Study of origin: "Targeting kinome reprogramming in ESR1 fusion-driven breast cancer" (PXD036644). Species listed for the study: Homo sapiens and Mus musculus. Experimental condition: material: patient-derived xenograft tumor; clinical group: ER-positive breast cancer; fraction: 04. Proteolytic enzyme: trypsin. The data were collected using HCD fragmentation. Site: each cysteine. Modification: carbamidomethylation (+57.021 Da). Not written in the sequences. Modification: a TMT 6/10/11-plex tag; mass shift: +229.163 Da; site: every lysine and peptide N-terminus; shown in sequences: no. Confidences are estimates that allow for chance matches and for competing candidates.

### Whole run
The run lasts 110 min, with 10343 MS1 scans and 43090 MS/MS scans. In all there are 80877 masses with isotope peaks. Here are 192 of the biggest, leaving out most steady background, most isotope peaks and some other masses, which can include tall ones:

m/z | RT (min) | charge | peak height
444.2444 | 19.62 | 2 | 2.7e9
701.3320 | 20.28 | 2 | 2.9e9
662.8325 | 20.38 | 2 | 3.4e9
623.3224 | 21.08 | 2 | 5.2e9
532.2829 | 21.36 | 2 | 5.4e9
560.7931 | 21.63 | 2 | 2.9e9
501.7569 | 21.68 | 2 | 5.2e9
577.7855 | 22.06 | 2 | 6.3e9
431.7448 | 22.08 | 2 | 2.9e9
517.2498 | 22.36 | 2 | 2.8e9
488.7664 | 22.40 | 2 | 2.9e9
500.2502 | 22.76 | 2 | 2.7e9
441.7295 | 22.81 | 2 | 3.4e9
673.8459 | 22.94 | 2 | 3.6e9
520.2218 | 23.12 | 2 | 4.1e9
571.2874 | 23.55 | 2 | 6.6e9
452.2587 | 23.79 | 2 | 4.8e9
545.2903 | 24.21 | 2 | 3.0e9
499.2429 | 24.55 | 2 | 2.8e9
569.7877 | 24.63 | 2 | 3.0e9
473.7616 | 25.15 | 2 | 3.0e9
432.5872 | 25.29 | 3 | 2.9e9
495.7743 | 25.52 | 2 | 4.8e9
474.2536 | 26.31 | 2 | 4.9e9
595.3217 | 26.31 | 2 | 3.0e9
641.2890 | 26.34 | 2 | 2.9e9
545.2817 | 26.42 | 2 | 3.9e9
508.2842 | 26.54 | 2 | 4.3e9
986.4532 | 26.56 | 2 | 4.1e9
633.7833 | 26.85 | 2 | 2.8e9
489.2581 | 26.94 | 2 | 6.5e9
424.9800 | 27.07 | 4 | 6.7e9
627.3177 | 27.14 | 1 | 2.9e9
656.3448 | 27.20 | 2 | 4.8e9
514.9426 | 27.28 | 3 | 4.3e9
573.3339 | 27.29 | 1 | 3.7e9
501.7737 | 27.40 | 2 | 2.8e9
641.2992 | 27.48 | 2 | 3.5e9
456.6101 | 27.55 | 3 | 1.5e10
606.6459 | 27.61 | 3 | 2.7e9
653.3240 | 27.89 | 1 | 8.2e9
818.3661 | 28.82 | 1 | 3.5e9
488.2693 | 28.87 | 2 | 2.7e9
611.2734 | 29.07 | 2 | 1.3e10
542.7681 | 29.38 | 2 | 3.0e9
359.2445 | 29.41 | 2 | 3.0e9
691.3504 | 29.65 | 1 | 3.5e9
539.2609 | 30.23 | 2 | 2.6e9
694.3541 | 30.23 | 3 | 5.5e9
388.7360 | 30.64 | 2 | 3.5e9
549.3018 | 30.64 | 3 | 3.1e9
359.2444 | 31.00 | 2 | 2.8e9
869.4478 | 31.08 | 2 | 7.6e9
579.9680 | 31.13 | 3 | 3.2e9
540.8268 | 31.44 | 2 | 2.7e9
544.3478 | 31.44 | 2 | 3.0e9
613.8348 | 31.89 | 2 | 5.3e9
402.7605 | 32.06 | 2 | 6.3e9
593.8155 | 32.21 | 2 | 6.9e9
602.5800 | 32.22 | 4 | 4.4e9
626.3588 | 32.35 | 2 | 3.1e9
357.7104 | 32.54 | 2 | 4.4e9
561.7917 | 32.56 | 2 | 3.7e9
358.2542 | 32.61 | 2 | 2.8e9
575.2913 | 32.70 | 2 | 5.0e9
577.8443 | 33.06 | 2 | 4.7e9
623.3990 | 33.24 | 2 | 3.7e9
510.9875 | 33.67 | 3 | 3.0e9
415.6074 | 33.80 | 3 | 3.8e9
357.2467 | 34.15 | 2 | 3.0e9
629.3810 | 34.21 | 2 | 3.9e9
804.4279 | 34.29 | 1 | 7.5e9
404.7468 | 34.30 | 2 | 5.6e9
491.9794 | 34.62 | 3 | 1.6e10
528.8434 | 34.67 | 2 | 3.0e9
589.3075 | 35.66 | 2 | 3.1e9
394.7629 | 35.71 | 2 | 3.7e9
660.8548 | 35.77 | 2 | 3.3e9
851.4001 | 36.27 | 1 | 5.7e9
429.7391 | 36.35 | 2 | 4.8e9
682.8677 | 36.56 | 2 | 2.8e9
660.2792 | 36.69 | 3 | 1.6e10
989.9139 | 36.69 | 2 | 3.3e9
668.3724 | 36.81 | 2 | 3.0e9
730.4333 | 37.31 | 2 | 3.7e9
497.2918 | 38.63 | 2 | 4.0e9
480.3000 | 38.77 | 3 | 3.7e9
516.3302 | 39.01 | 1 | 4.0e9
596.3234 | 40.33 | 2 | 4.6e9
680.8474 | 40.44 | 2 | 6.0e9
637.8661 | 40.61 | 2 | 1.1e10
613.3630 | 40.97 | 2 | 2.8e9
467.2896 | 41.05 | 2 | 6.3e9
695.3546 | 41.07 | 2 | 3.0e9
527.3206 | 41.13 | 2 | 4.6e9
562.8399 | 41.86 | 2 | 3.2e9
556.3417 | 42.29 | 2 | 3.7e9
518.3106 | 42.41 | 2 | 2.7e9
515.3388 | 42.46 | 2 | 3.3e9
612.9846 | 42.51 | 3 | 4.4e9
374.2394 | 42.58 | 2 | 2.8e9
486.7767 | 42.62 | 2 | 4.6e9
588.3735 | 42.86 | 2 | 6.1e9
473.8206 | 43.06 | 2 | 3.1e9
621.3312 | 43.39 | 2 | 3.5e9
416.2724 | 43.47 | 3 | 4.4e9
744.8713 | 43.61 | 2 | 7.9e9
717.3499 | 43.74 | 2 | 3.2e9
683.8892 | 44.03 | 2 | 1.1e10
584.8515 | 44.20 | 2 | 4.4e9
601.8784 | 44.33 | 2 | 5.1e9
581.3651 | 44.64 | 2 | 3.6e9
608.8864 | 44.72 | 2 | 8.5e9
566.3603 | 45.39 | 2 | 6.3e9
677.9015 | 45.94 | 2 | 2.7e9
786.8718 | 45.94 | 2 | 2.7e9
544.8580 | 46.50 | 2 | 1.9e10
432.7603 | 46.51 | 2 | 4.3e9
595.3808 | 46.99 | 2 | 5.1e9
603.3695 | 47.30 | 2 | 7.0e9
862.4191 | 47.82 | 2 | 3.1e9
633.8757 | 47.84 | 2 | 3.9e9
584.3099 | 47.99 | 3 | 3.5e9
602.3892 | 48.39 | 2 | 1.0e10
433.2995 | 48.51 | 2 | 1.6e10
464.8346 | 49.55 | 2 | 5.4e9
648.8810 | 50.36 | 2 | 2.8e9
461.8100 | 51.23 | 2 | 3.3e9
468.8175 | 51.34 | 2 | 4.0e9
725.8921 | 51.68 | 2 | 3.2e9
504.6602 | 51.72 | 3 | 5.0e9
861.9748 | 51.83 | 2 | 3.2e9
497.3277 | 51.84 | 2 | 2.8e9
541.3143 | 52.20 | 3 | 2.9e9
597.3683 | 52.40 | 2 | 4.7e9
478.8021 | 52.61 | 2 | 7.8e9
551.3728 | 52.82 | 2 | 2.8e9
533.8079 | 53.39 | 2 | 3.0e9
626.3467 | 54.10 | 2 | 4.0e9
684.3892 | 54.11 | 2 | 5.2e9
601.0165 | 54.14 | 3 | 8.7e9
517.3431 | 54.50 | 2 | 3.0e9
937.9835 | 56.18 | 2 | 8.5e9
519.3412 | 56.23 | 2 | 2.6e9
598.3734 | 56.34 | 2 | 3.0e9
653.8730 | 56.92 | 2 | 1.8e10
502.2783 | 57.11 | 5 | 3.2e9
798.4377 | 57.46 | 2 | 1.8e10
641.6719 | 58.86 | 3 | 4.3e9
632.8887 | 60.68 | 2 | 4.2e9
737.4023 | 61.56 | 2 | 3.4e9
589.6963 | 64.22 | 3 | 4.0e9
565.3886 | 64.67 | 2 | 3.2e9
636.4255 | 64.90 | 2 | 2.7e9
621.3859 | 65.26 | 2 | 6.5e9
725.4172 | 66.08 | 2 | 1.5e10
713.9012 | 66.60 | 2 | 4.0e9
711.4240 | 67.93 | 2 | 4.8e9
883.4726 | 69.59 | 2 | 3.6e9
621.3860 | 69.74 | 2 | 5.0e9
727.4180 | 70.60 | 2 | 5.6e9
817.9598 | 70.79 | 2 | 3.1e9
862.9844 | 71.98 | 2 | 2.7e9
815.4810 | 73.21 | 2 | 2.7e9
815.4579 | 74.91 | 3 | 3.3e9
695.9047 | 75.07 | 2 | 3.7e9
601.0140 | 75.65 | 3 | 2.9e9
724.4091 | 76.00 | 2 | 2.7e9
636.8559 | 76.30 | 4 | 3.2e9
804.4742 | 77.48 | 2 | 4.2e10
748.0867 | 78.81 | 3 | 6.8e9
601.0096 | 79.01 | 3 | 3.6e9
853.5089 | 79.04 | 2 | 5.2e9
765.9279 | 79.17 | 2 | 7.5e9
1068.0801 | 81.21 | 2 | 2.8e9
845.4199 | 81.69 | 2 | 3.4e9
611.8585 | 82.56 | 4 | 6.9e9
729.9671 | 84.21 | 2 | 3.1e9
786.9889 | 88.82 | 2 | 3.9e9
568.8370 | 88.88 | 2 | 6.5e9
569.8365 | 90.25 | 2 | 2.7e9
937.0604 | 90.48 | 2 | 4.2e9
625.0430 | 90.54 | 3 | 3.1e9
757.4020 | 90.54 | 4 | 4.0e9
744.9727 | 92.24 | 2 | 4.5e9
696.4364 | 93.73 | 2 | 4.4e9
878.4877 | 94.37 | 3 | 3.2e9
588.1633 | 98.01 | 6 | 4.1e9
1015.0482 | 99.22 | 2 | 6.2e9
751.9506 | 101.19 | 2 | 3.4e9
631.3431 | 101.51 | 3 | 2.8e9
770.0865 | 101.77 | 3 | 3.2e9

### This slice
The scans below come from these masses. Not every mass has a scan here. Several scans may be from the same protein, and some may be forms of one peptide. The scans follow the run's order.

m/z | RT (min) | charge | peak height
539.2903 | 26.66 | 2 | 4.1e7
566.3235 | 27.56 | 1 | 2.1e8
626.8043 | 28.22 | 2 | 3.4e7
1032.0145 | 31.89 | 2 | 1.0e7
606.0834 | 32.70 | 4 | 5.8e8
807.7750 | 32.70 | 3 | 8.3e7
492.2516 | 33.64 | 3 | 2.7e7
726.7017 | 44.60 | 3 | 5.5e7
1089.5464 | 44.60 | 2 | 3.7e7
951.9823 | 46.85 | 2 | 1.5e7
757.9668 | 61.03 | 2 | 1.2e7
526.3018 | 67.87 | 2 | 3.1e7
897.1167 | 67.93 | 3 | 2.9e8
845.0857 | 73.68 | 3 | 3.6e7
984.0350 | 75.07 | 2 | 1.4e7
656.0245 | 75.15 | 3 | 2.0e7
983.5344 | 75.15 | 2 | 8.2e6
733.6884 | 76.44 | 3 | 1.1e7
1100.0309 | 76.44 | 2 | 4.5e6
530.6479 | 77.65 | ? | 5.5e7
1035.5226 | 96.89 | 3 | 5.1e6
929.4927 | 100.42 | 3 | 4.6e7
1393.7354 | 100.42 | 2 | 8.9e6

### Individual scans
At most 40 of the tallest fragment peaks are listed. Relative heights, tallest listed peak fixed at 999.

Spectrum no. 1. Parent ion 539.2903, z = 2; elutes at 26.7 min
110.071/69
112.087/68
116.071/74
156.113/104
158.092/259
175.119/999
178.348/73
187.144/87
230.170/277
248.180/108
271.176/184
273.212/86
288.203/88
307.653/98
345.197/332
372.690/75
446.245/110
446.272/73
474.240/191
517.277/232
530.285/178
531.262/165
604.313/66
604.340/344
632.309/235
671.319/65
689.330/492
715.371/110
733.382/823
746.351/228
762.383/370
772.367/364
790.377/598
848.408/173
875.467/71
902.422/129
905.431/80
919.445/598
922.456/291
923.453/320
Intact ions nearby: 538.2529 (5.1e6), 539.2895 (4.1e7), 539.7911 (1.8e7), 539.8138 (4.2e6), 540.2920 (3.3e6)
Annotation: 175.119 is y1 +R, 288.203 is y2 +L, 446.272 is y4 +GT, 604.340 is y6 +GT, 733.382 is y7 +E, 345.197 is b1 +D, 474.240 is b2 +E, 531.262 is b3 +G, 632.309 is b4 +T, 689.330 is b5 +G, 790.377 is b6 +T, 158.092 is y1-17, 271.176 is y2-17, 715.371 is y7-18, 671.319 is b5-18, 772.367 is b6-18, 446.245 is a2, 604.313 is a4, 762.383 is a6, 530.285 is precursor-18^2, 112.087 is imm. R-17, 230.170 is intact tag
Best match: DEGTGTLR
P(correct): 99%

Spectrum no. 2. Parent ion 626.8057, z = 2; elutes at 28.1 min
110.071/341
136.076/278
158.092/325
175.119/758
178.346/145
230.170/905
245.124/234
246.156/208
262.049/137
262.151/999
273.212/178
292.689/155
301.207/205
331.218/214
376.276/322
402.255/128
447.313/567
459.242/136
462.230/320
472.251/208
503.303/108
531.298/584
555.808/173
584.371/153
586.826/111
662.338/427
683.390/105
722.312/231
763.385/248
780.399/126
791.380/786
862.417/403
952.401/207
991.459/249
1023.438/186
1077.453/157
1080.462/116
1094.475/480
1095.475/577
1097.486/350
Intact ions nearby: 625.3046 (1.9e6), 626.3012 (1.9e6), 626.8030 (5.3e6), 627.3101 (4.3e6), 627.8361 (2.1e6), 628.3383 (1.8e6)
Annotation: 175.119 is y1 +R, 262.151 is y2 +S, 462.230 is y4 +AE, 722.312 is y6 +ME, 952.401 is y8 +TE, 301.207 is b1 +A, 402.255 is b2 +T, 531.298 is b3 +E, 662.338 is b4 +M, 791.380 is b5 +E, 862.417 is b6 +A, 991.459 is b7 +E, 158.092 is y1-17, 245.124 is y2-17, 273.212 is a1, 503.303 is a3, 763.385 is a5, 230.170 is intact tag
Best match: ATEMEAESR
P(correct): 99%

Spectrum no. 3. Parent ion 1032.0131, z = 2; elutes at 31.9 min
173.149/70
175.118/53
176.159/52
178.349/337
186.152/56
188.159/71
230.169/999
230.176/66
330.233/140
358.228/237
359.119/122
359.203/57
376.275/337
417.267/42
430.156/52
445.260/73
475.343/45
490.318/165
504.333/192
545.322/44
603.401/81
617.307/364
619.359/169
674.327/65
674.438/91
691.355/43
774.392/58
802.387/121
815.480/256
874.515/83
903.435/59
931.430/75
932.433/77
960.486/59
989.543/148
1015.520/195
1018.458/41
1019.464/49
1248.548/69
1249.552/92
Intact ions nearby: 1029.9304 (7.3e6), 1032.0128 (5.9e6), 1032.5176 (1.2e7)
Annotation: 376.275 is y1 +K, 490.318 is y2 +N, 619.359 is y3 +E, 815.480 is y5 +PV, 358.228 is b1 +Q, 445.260 is b2 +S, 617.307 is b4 +GD, 674.327 is b5 +G, 802.387 is b6 +Q, 931.430 is b7 +E, 1018.458 is b8 +S, 1248.548 is b10 +TE, 330.233 is a1, 417.267 is a2, 774.392 is a6, 903.435 is a7, 430.156 is internal DGQE, 230.169 is intact tag, 932.433 is b7 iso1, 1019.464 is b8 iso1, 1249.552 is b10 iso1
Best match: QSGDGQESTEPVENK
P(correct): 99%

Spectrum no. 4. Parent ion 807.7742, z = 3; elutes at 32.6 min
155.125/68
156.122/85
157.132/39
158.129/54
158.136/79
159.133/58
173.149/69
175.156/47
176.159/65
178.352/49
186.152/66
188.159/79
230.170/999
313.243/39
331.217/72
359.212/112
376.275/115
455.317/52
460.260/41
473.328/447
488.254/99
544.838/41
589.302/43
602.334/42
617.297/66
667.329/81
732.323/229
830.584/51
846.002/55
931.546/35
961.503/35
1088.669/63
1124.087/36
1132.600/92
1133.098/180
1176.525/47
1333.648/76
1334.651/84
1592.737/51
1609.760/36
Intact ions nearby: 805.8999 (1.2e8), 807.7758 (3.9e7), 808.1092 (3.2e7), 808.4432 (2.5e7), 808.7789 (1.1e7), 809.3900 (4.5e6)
Annotation: 376.275 is y1 +K, 473.328 is y2 +P, 830.584 is y3 +K, 1088.669 is y5 +EE, 544.838 is y5^2, 359.212 is b1 +E, 488.254 is b2 +E, 617.297 is b3 +E, 732.323 is b4 +D, 1333.648 is b7 +KED, 667.329 is b7^2, 455.317 is y2-18, 331.217 is a1, 460.260 is a2, 589.302 is a3, 602.334 is internal EDK, 230.170 is intact tag, 1334.651 is b7 iso1
Best match: EEEDKEDEEKPK
P(correct): 99%

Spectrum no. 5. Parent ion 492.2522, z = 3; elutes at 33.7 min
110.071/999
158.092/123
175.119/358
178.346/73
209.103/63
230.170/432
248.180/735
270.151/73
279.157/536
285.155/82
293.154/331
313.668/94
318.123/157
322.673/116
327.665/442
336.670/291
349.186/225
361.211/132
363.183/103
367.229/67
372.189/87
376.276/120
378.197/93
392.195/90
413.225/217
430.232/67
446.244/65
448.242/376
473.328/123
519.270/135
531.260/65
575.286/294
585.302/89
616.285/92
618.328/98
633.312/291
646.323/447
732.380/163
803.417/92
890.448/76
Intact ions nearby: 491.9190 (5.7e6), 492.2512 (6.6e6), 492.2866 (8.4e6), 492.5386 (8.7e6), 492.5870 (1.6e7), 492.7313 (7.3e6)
Annotation: 175.119 is y1 +R, 519.270 is y4 +ALC, 633.312 is y5 +N, 732.380 is y6 +V, 803.417 is y7 +A, 890.448 is y8 +S, 361.211 is b1 +M, 448.242 is b2 +S, 585.302 is b3 +H, 293.154 is b3^2, 336.670 is b4^2 +S, 372.189 is b5^2 +A, 158.092 is y1-17, 318.123 is y2-17, 616.285 is y5-17, 430.232 is b2-18, 327.665 is b4-18^2, 363.183 is b5-18^2, 285.155 is internal AVN, 110.071 is imm. H, 230.170 is intact tag
Best match: MSHSAVNALCR
P(correct): 99%

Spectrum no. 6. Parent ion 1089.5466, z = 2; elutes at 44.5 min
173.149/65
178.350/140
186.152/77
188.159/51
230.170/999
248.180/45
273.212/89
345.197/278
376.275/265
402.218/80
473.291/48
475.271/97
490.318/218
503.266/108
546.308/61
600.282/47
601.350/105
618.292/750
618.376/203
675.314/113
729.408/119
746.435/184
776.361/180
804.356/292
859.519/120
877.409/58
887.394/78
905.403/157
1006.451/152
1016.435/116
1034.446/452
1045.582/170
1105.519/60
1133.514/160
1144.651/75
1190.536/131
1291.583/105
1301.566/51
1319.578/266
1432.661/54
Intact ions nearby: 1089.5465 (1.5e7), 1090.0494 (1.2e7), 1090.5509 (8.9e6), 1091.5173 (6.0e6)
Annotation: 376.275 is y1 +K, 490.318 is y2 +N, 618.376 is y3 +Q, 746.435 is y4 +Q, 859.519 is y5 +I, 1045.582 is y7 +GE, 1144.651 is y8 +V, 345.197 is b1 +D, 402.218 is b2 +G, 503.266 is b3 +T, 618.292 is b4 +D, 675.314 is b5 +G, 804.356 is b6 +E, 905.403 is b7 +T, 1034.446 is b8 +E, 1133.514 is b9 +V, 1190.536 is b10 +G, 1319.578 is b11 +E, 1432.661 is b12 +I, 473.291 is y2-17, 601.350 is y3-17, 729.408 is y4-17, 600.282 is b4-18, 887.394 is b7-18, 1016.435 is b8-18, 1301.566 is b11-18, 475.271 is a3, 776.361 is a6, 877.409 is a7, 1006.451 is a8, 1105.519 is a9, 1291.583 is a11, 230.170 is intact tag
Best match: DGTDGETEVGEIQQNK
P(correct): 99%

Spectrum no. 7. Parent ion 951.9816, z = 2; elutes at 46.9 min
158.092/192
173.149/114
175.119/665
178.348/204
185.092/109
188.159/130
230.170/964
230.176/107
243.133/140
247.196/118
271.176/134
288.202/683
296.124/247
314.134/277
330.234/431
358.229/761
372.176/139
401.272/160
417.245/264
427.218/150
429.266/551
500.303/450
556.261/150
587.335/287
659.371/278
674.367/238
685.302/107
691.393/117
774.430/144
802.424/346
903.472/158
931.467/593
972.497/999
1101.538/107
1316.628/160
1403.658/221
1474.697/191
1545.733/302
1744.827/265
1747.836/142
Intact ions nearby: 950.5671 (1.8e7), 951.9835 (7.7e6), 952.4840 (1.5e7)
Annotation: 175.119 is y1 +R, 288.202 is y2 +L, 417.245 is y3 +E, 659.371 is y5 +LE, 972.497 is y8 +PSE, 1101.538 is y9 +E, 1316.628 is y11 +SQ, 1403.658 is y12 +S, 1474.697 is y13 +A, 1545.733 is y14 +A, 358.229 is b1 +Q, 429.266 is b2 +A, 500.303 is b3 +A, 587.335 is b4 +S, 674.367 is b5 +S, 802.424 is b6 +Q, 931.467 is b7 +E, 158.092 is y1-17, 271.176 is y2-17, 330.234 is a1, 401.272 is a2, 774.430 is a6, 903.472 is a7, 185.092 is internal PS, 243.133 is internal EL, 296.124 is internal EPS-18, 314.134 is internal EPS, 372.176 is internal ELE, 427.218 is internal PSEL, 556.261 is internal PSELE, 685.302 is internal PSELEE, 230.170 is intact tag
Best match: QAASSQEPSELEELR
P(correct): 99%

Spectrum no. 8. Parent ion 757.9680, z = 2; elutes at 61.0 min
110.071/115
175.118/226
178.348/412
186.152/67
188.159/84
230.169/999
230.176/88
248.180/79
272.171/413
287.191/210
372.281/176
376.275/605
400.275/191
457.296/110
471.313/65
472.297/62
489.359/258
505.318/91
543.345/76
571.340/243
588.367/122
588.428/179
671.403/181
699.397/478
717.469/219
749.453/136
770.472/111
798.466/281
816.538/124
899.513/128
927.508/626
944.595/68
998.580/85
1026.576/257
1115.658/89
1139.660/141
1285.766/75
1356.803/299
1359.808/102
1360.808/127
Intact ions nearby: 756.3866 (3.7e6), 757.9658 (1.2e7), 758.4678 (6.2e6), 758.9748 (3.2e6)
Annotation: 376.275 is y1 +K, 489.359 is y2 +L, 588.428 is y3 +V, 717.469 is y4 +E, 816.538 is y5 +V, 944.595 is y6 +Q, 1115.658 is y8 +GN, 287.191 is b1 +G, 400.275 is b2 +L, 457.296 is b3 +G, 571.340 is b4 +N, 699.397 is b5 +Q, 798.466 is b6 +V, 927.508 is b7 +E, 1026.576 is b8 +V, 1139.660 is b9 +L, 372.281 is a2, 543.345 is a4, 671.403 is a5, 770.472 is a6, 899.513 is a7, 998.580 is a8, 749.453 is precursor-17^2, 230.169 is intact tag
Best match: GLGNQVEVLK
P(correct): 99%

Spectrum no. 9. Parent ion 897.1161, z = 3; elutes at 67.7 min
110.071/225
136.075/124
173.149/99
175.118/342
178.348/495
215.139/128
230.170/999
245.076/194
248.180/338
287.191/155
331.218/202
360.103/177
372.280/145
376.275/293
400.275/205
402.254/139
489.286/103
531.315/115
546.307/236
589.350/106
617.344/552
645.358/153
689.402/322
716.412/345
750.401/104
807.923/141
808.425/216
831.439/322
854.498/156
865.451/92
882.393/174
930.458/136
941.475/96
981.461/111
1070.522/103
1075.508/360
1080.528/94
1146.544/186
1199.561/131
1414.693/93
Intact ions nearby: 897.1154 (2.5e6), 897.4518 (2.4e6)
Annotation: 175.118 is y1 +R, 807.923 is y13^2, 331.218 is b1 +T, 402.254 is b2 +A, 489.286 is b3 +S, 546.307 is b4 +G, 617.344 is b5 +A, 716.412 is b6 +V, 831.439 is b7 +D, 1075.508 is b9 +ED, 1146.544 is b10 +A, 941.475 is y7-17, 1070.522 is y8-17, 1199.561 is y9-17, 589.350 is a5, 360.103 is internal DED, 230.170 is intact tag, 808.425 is y13^2 iso1
Best match: TASGAVDEDALTLEELEEQQRR
P(correct): 99%

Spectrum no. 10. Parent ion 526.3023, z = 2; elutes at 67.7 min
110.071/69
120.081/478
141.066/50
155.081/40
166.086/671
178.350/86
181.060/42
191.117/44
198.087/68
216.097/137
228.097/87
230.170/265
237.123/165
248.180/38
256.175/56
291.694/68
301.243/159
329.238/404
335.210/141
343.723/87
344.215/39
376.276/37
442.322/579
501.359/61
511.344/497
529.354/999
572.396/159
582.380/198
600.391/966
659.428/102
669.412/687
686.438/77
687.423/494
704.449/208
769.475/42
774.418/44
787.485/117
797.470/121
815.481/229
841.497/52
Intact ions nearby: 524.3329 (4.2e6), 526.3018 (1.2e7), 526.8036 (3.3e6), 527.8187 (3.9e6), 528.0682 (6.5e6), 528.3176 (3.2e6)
Annotation: 166.086 is y1 +F, 237.123 is y2 +A, 329.238 is b1 +V, 442.322 is b2 +L, 529.354 is b3 +S, 600.391 is b4 +A, 687.423 is b5 +S, 815.481 is b6 +Q, 511.344 is b3-18, 582.380 is b4-18, 669.412 is b5-18, 797.470 is b6-18, 301.243 is a1, 501.359 is a3, 572.396 is a4, 659.428 is a5, 787.485 is a6, 198.087 is internal SQ-18, 216.097 is internal SQ, 120.081 is imm. F, 230.170 is intact tag
Best match: VLSASQAF
P(correct): 99%

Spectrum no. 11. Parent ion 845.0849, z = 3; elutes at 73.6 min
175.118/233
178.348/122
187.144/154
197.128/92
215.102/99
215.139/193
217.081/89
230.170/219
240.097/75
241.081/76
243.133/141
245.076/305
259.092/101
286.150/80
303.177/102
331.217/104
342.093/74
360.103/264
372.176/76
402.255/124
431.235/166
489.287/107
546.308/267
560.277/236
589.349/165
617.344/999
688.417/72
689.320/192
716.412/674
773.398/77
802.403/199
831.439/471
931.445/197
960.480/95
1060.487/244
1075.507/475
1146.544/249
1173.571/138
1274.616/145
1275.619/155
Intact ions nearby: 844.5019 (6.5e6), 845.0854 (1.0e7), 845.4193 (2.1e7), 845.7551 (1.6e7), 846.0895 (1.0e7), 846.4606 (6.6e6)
Against scan 9, the neutral mass is about 156.09 Da lighter. The peaks in common include scan 9's b3, b4, b5, b6, b7, b9, b10 and y1.
Annotation: 175.118 is y1 +R, 303.177 is y2 +Q, 431.235 is y3 +Q, 560.277 is y4 +E, 689.320 is y5 +E, 802.403 is y6 +L, 931.445 is y7 +E, 1060.487 is y8 +E, 1173.571 is y9 +L, 1274.616 is y10 +T, 331.217 is b1 +T, 402.255 is b2 +A, 489.287 is b3 +S, 546.308 is b4 +G, 617.344 is b5 +A, 716.412 is b6 +V, 831.439 is b7 +D, 960.480 is b8 +E, 1075.507 is b9 +D, 1146.544 is b10 +A, 286.150 is y2-17, 589.349 is a5, 688.417 is a6, 187.144 is internal LT-28, 197.128 is internal LT-18, 215.102 is internal VD, 215.139 is internal LT, 217.081 is internal DE-28, 241.081 is internal EE-18, 243.133 is internal LE, 245.076 is internal DE, 259.092 is internal EE, 342.093 is internal DED-18, 360.103 is internal DED, 372.176 is internal LEE, 230.170 is intact tag, 1275.619 is y10 iso1
Best match: TASGAVDEDALTLEELEEQQR
P(correct): 99%

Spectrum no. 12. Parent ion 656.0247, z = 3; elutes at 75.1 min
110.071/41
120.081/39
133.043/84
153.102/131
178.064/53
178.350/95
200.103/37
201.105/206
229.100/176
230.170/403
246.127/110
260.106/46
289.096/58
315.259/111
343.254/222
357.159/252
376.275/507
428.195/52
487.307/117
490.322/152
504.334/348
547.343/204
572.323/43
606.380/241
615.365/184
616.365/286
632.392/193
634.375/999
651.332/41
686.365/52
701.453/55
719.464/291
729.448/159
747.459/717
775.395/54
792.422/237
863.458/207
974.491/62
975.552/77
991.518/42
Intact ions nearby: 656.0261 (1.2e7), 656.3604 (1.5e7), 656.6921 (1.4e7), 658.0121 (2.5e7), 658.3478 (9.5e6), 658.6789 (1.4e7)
Annotation: 376.275 is y1 +K, 504.334 is y2 +Q, 632.392 is y3 +Q, 792.422 is y4 +C, 863.458 is y5 +A, 991.518 is y6 +Q, 343.254 is b1 +I, 490.322 is b2 +F, 547.343 is b3 +G, 634.375 is b4 +S, 747.459 is b5 +I, 975.552 is b7 +PM, 487.307 is y2-17, 615.365 is y3-17, 775.395 is y4-17, 974.491 is y6-17, 616.365 is b4-18, 729.448 is b5-18, 315.259 is a1, 606.380 is a4, 719.464 is a5, 200.103 is internal QA, 201.105 is internal PM-28, 229.100 is internal PM, 260.106 is internal MQ, 289.096 is internal CQ, 357.159 is internal PMQ, 428.195 is internal PMQA, 120.081 is imm. F, 133.043 is imm. C(cam), 230.170 is intact tag
Best match: IFGSIPMQACQQK
P(correct): 99%

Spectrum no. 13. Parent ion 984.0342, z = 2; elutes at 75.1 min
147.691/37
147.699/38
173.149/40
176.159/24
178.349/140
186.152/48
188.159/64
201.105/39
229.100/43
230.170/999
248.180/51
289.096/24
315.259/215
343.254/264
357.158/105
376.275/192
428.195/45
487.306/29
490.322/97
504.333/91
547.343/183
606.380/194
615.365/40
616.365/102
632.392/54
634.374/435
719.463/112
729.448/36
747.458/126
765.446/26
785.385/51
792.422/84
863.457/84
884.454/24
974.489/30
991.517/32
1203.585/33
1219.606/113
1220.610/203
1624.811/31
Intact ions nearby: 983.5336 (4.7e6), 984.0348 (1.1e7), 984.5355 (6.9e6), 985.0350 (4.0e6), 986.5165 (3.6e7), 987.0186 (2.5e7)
Annotation: 376.275 is y1 +K, 504.333 is y2 +Q, 632.392 is y3 +Q, 792.422 is y4 +C, 863.457 is y5 +A, 991.517 is y6 +Q, 1219.606 is y8 +PM, 343.254 is b1 +I, 490.322 is b2 +F, 547.343 is b3 +G, 634.374 is b4 +S, 747.458 is b5 +I, 487.306 is y2-17, 615.365 is y3-17, 974.489 is y6-17, 616.365 is b4-18, 729.448 is b5-18, 315.259 is a1, 606.380 is a4, 719.463 is a5, 201.105 is internal PM-28, 229.100 is internal PM, 289.096 is internal CQ, 357.158 is internal PMQ, 428.195 is internal PMQA, 230.170 is intact tag, 1220.610 is y8 iso1
Best match: IFGSIPMQACQQK at M+1
P(correct): 99%

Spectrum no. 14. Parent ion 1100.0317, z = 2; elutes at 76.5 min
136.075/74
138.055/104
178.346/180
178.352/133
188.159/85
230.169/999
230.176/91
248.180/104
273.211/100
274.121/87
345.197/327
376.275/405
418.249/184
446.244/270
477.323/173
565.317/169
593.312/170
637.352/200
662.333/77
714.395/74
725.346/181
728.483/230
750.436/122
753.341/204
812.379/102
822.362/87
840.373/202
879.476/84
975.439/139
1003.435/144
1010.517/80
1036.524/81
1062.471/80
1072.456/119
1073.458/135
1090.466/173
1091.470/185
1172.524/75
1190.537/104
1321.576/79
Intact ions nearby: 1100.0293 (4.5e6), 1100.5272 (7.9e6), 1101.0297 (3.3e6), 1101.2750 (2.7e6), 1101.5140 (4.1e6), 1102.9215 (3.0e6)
Annotation: 376.275 is y1 +K, 477.323 is y2 +T, 637.352 is y3 +C, 750.436 is y4 +L, 879.476 is y5 +E, 1010.517 is y6 +M, 345.197 is b1 +D, 446.244 is b2 +T, 593.312 is b3 +F, 753.341 is b4 +C, 840.373 is b5 +S, 1003.435 is b6 +Y, 1090.466 is b7 +S, 822.362 is b5-18, 1072.456 is b7-18, 418.249 is a2, 565.317 is a3, 725.346 is a4, 812.379 is a5, 975.439 is a6, 1062.471 is a7, 274.121 is internal LC, 136.075 is imm. Y, 230.169 is intact tag, 1073.458 is b7-18 iso1, 1091.470 is b7 iso1
Best match: DTFCSYSVMELCTK
P(correct): 99%

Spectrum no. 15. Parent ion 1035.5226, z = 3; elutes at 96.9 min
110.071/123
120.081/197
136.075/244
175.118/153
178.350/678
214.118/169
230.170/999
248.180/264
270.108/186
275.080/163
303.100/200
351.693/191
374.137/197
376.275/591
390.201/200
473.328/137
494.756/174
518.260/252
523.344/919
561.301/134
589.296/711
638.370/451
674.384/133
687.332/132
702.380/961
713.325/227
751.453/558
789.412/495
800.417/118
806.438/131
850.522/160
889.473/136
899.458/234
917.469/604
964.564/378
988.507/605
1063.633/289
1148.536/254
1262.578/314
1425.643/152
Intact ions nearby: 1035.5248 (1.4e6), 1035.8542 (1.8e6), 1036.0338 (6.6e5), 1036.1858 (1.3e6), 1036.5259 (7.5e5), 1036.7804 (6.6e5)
Annotation: 376.275 is y1 +K, 523.344 is y2 +F, 638.370 is y3 +D, 751.453 is y4 +L, 850.522 is y5 +V, 964.564 is y6 +N, 1063.633 is y7 +V, 390.201 is b1 +C, 518.260 is b2 +Q, 589.296 is b3 +A, 702.380 is b4 +L, 789.412 is b5 +S, 917.469 is b6 +Q, 988.507 is b7 +A, 1148.536 is b8 +C, 1262.578 is b9 +N, 1425.643 is b10 +Y, 899.458 is b6-18, 561.301 is a3, 674.384 is a4, 889.473 is a6, 214.118 is internal VN, 275.080 is internal CN, 120.081 is imm. F, 136.075 is imm. Y, 230.170 is intact tag
Best match: CQALSQACNYSEGETIVNVLDFK
P(correct): 99%

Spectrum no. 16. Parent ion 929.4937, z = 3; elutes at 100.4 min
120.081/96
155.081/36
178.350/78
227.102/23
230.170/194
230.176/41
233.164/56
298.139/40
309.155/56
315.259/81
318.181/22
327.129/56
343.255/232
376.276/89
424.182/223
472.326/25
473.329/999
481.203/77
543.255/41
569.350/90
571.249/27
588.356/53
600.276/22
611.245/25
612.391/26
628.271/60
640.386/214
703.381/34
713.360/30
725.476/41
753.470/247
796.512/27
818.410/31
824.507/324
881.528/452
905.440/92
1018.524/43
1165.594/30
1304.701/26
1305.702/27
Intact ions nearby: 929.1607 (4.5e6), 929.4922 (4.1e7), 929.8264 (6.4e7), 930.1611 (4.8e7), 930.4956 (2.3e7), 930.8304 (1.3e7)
Annotation: 376.276 is y1 +K, 473.329 is y2 +P, 588.356 is y3 +D, 703.381 is y4 +D, 818.410 is y5 +D, 905.440 is y6 +S, 1018.524 is y7 +L, 1165.594 is y8 +F, 343.255 is b1 +I, 569.350 is b3 +PE, 640.386 is b4 +A, 753.470 is b5 +L, 824.507 is b6 +A, 881.528 is b7 +G, 1304.701 is b11, 315.259 is a1, 612.391 is a4, 725.476 is a5, 796.512 is a6, 155.081 is internal GP, 227.102 is internal PE, 298.139 is internal PEA, 309.155 is internal PPN, 318.181 is internal FGL, 327.129 is internal PND, 424.182 is internal PPND, 571.249 is internal PPNDF, 628.271 is internal PPNDFG, 120.081 is imm. F, 230.170 is intact tag, 1305.702 is b11 iso1
Best match: IPEALAGPPNDFGLFLSDDDPK
P(correct): 99%

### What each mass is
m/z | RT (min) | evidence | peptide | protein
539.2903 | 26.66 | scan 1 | DEGTGTLR | Tln1
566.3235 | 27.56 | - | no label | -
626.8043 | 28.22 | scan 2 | ATEMEAESR | Numa1
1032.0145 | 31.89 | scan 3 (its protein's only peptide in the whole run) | QSGDGQESTEPVENK | CASC3 (rests on one peptide)
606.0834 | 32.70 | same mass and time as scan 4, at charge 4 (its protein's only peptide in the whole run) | EEEDKEDEEKPK | Hsp90ab1 (rests on one peptide)
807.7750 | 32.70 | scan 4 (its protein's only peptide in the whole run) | EEEDKEDEEKPK | Hsp90ab1 (rests on one peptide)
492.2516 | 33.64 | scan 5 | MSHSAVNALCR | DIP2B
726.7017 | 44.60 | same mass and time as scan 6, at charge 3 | DGTDGETEVGEIQQNK | ZCCHC8
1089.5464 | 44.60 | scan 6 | DGTDGETEVGEIQQNK | ZCCHC8
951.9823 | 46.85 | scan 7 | QAASSQEPSELEELR | Numa1
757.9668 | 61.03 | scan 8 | GLGNQVEVLK | DIP2B
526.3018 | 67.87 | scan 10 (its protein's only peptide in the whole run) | VLSASQAF | AGPAT5 (rests on one peptide)
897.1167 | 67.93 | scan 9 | TASGAVDEDALTLEELEEQQRR | ZCCHC8
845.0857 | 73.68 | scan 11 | TASGAVDEDALTLEELEEQQR | ZCCHC8
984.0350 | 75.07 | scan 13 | IFGSIPMQACQQK at M+1 | ZCCHC8
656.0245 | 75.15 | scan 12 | IFGSIPMQACQQK | ZCCHC8
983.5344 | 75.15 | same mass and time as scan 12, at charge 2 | IFGSIPMQACQQK | ZCCHC8
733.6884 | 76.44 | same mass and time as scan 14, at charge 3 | DTFCSYSVMELCTK | DIP2B (or a close relative)
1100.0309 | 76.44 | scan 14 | DTFCSYSVMELCTK | DIP2B (or a close relative)
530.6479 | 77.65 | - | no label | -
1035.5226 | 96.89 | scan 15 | CQALSQACNYSEGETIVNVLDFK | DIP2B
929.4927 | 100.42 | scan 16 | IPEALAGPPNDFGLFLSDDDPK | Tln1
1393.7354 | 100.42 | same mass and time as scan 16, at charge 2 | IPEALAGPPNDFGLFLSDDDPK | Tln1

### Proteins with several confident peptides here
- Scans 1 and 16: 2 peptides of Talin-1 (Tln1, P26039, Mus musculus). These scans cover residues 36-57 and 139-146 of its 2541 residues.
- Scans 2 and 7: 2 peptides of Nuclear mitotic apparatus protein 1 (Numa1, E9Q7G0, Mus musculus). These scans cover residues 266-280 and 730-738 of its 2094 residues.
- Scans 5, 8, 14 and 15: 4 peptides of Disco-interacting protein 2 homolog B (DIP2B, Q9P265, Homo sapiens). These scans cover residues 540-562, 1171-1181 and 1247-1270 of its 1576 residues. 1 of the peptides could also come from a close relative.
- Scans 6, 9, 11, 12 and 13: 4 peptides of Zinc finger CCHC domain-containing protein 8 (ZCCHC8, Q6NZY4, Homo sapiens). These scans cover residues 340-355, 384-396 and 505-526 of its 707 residues.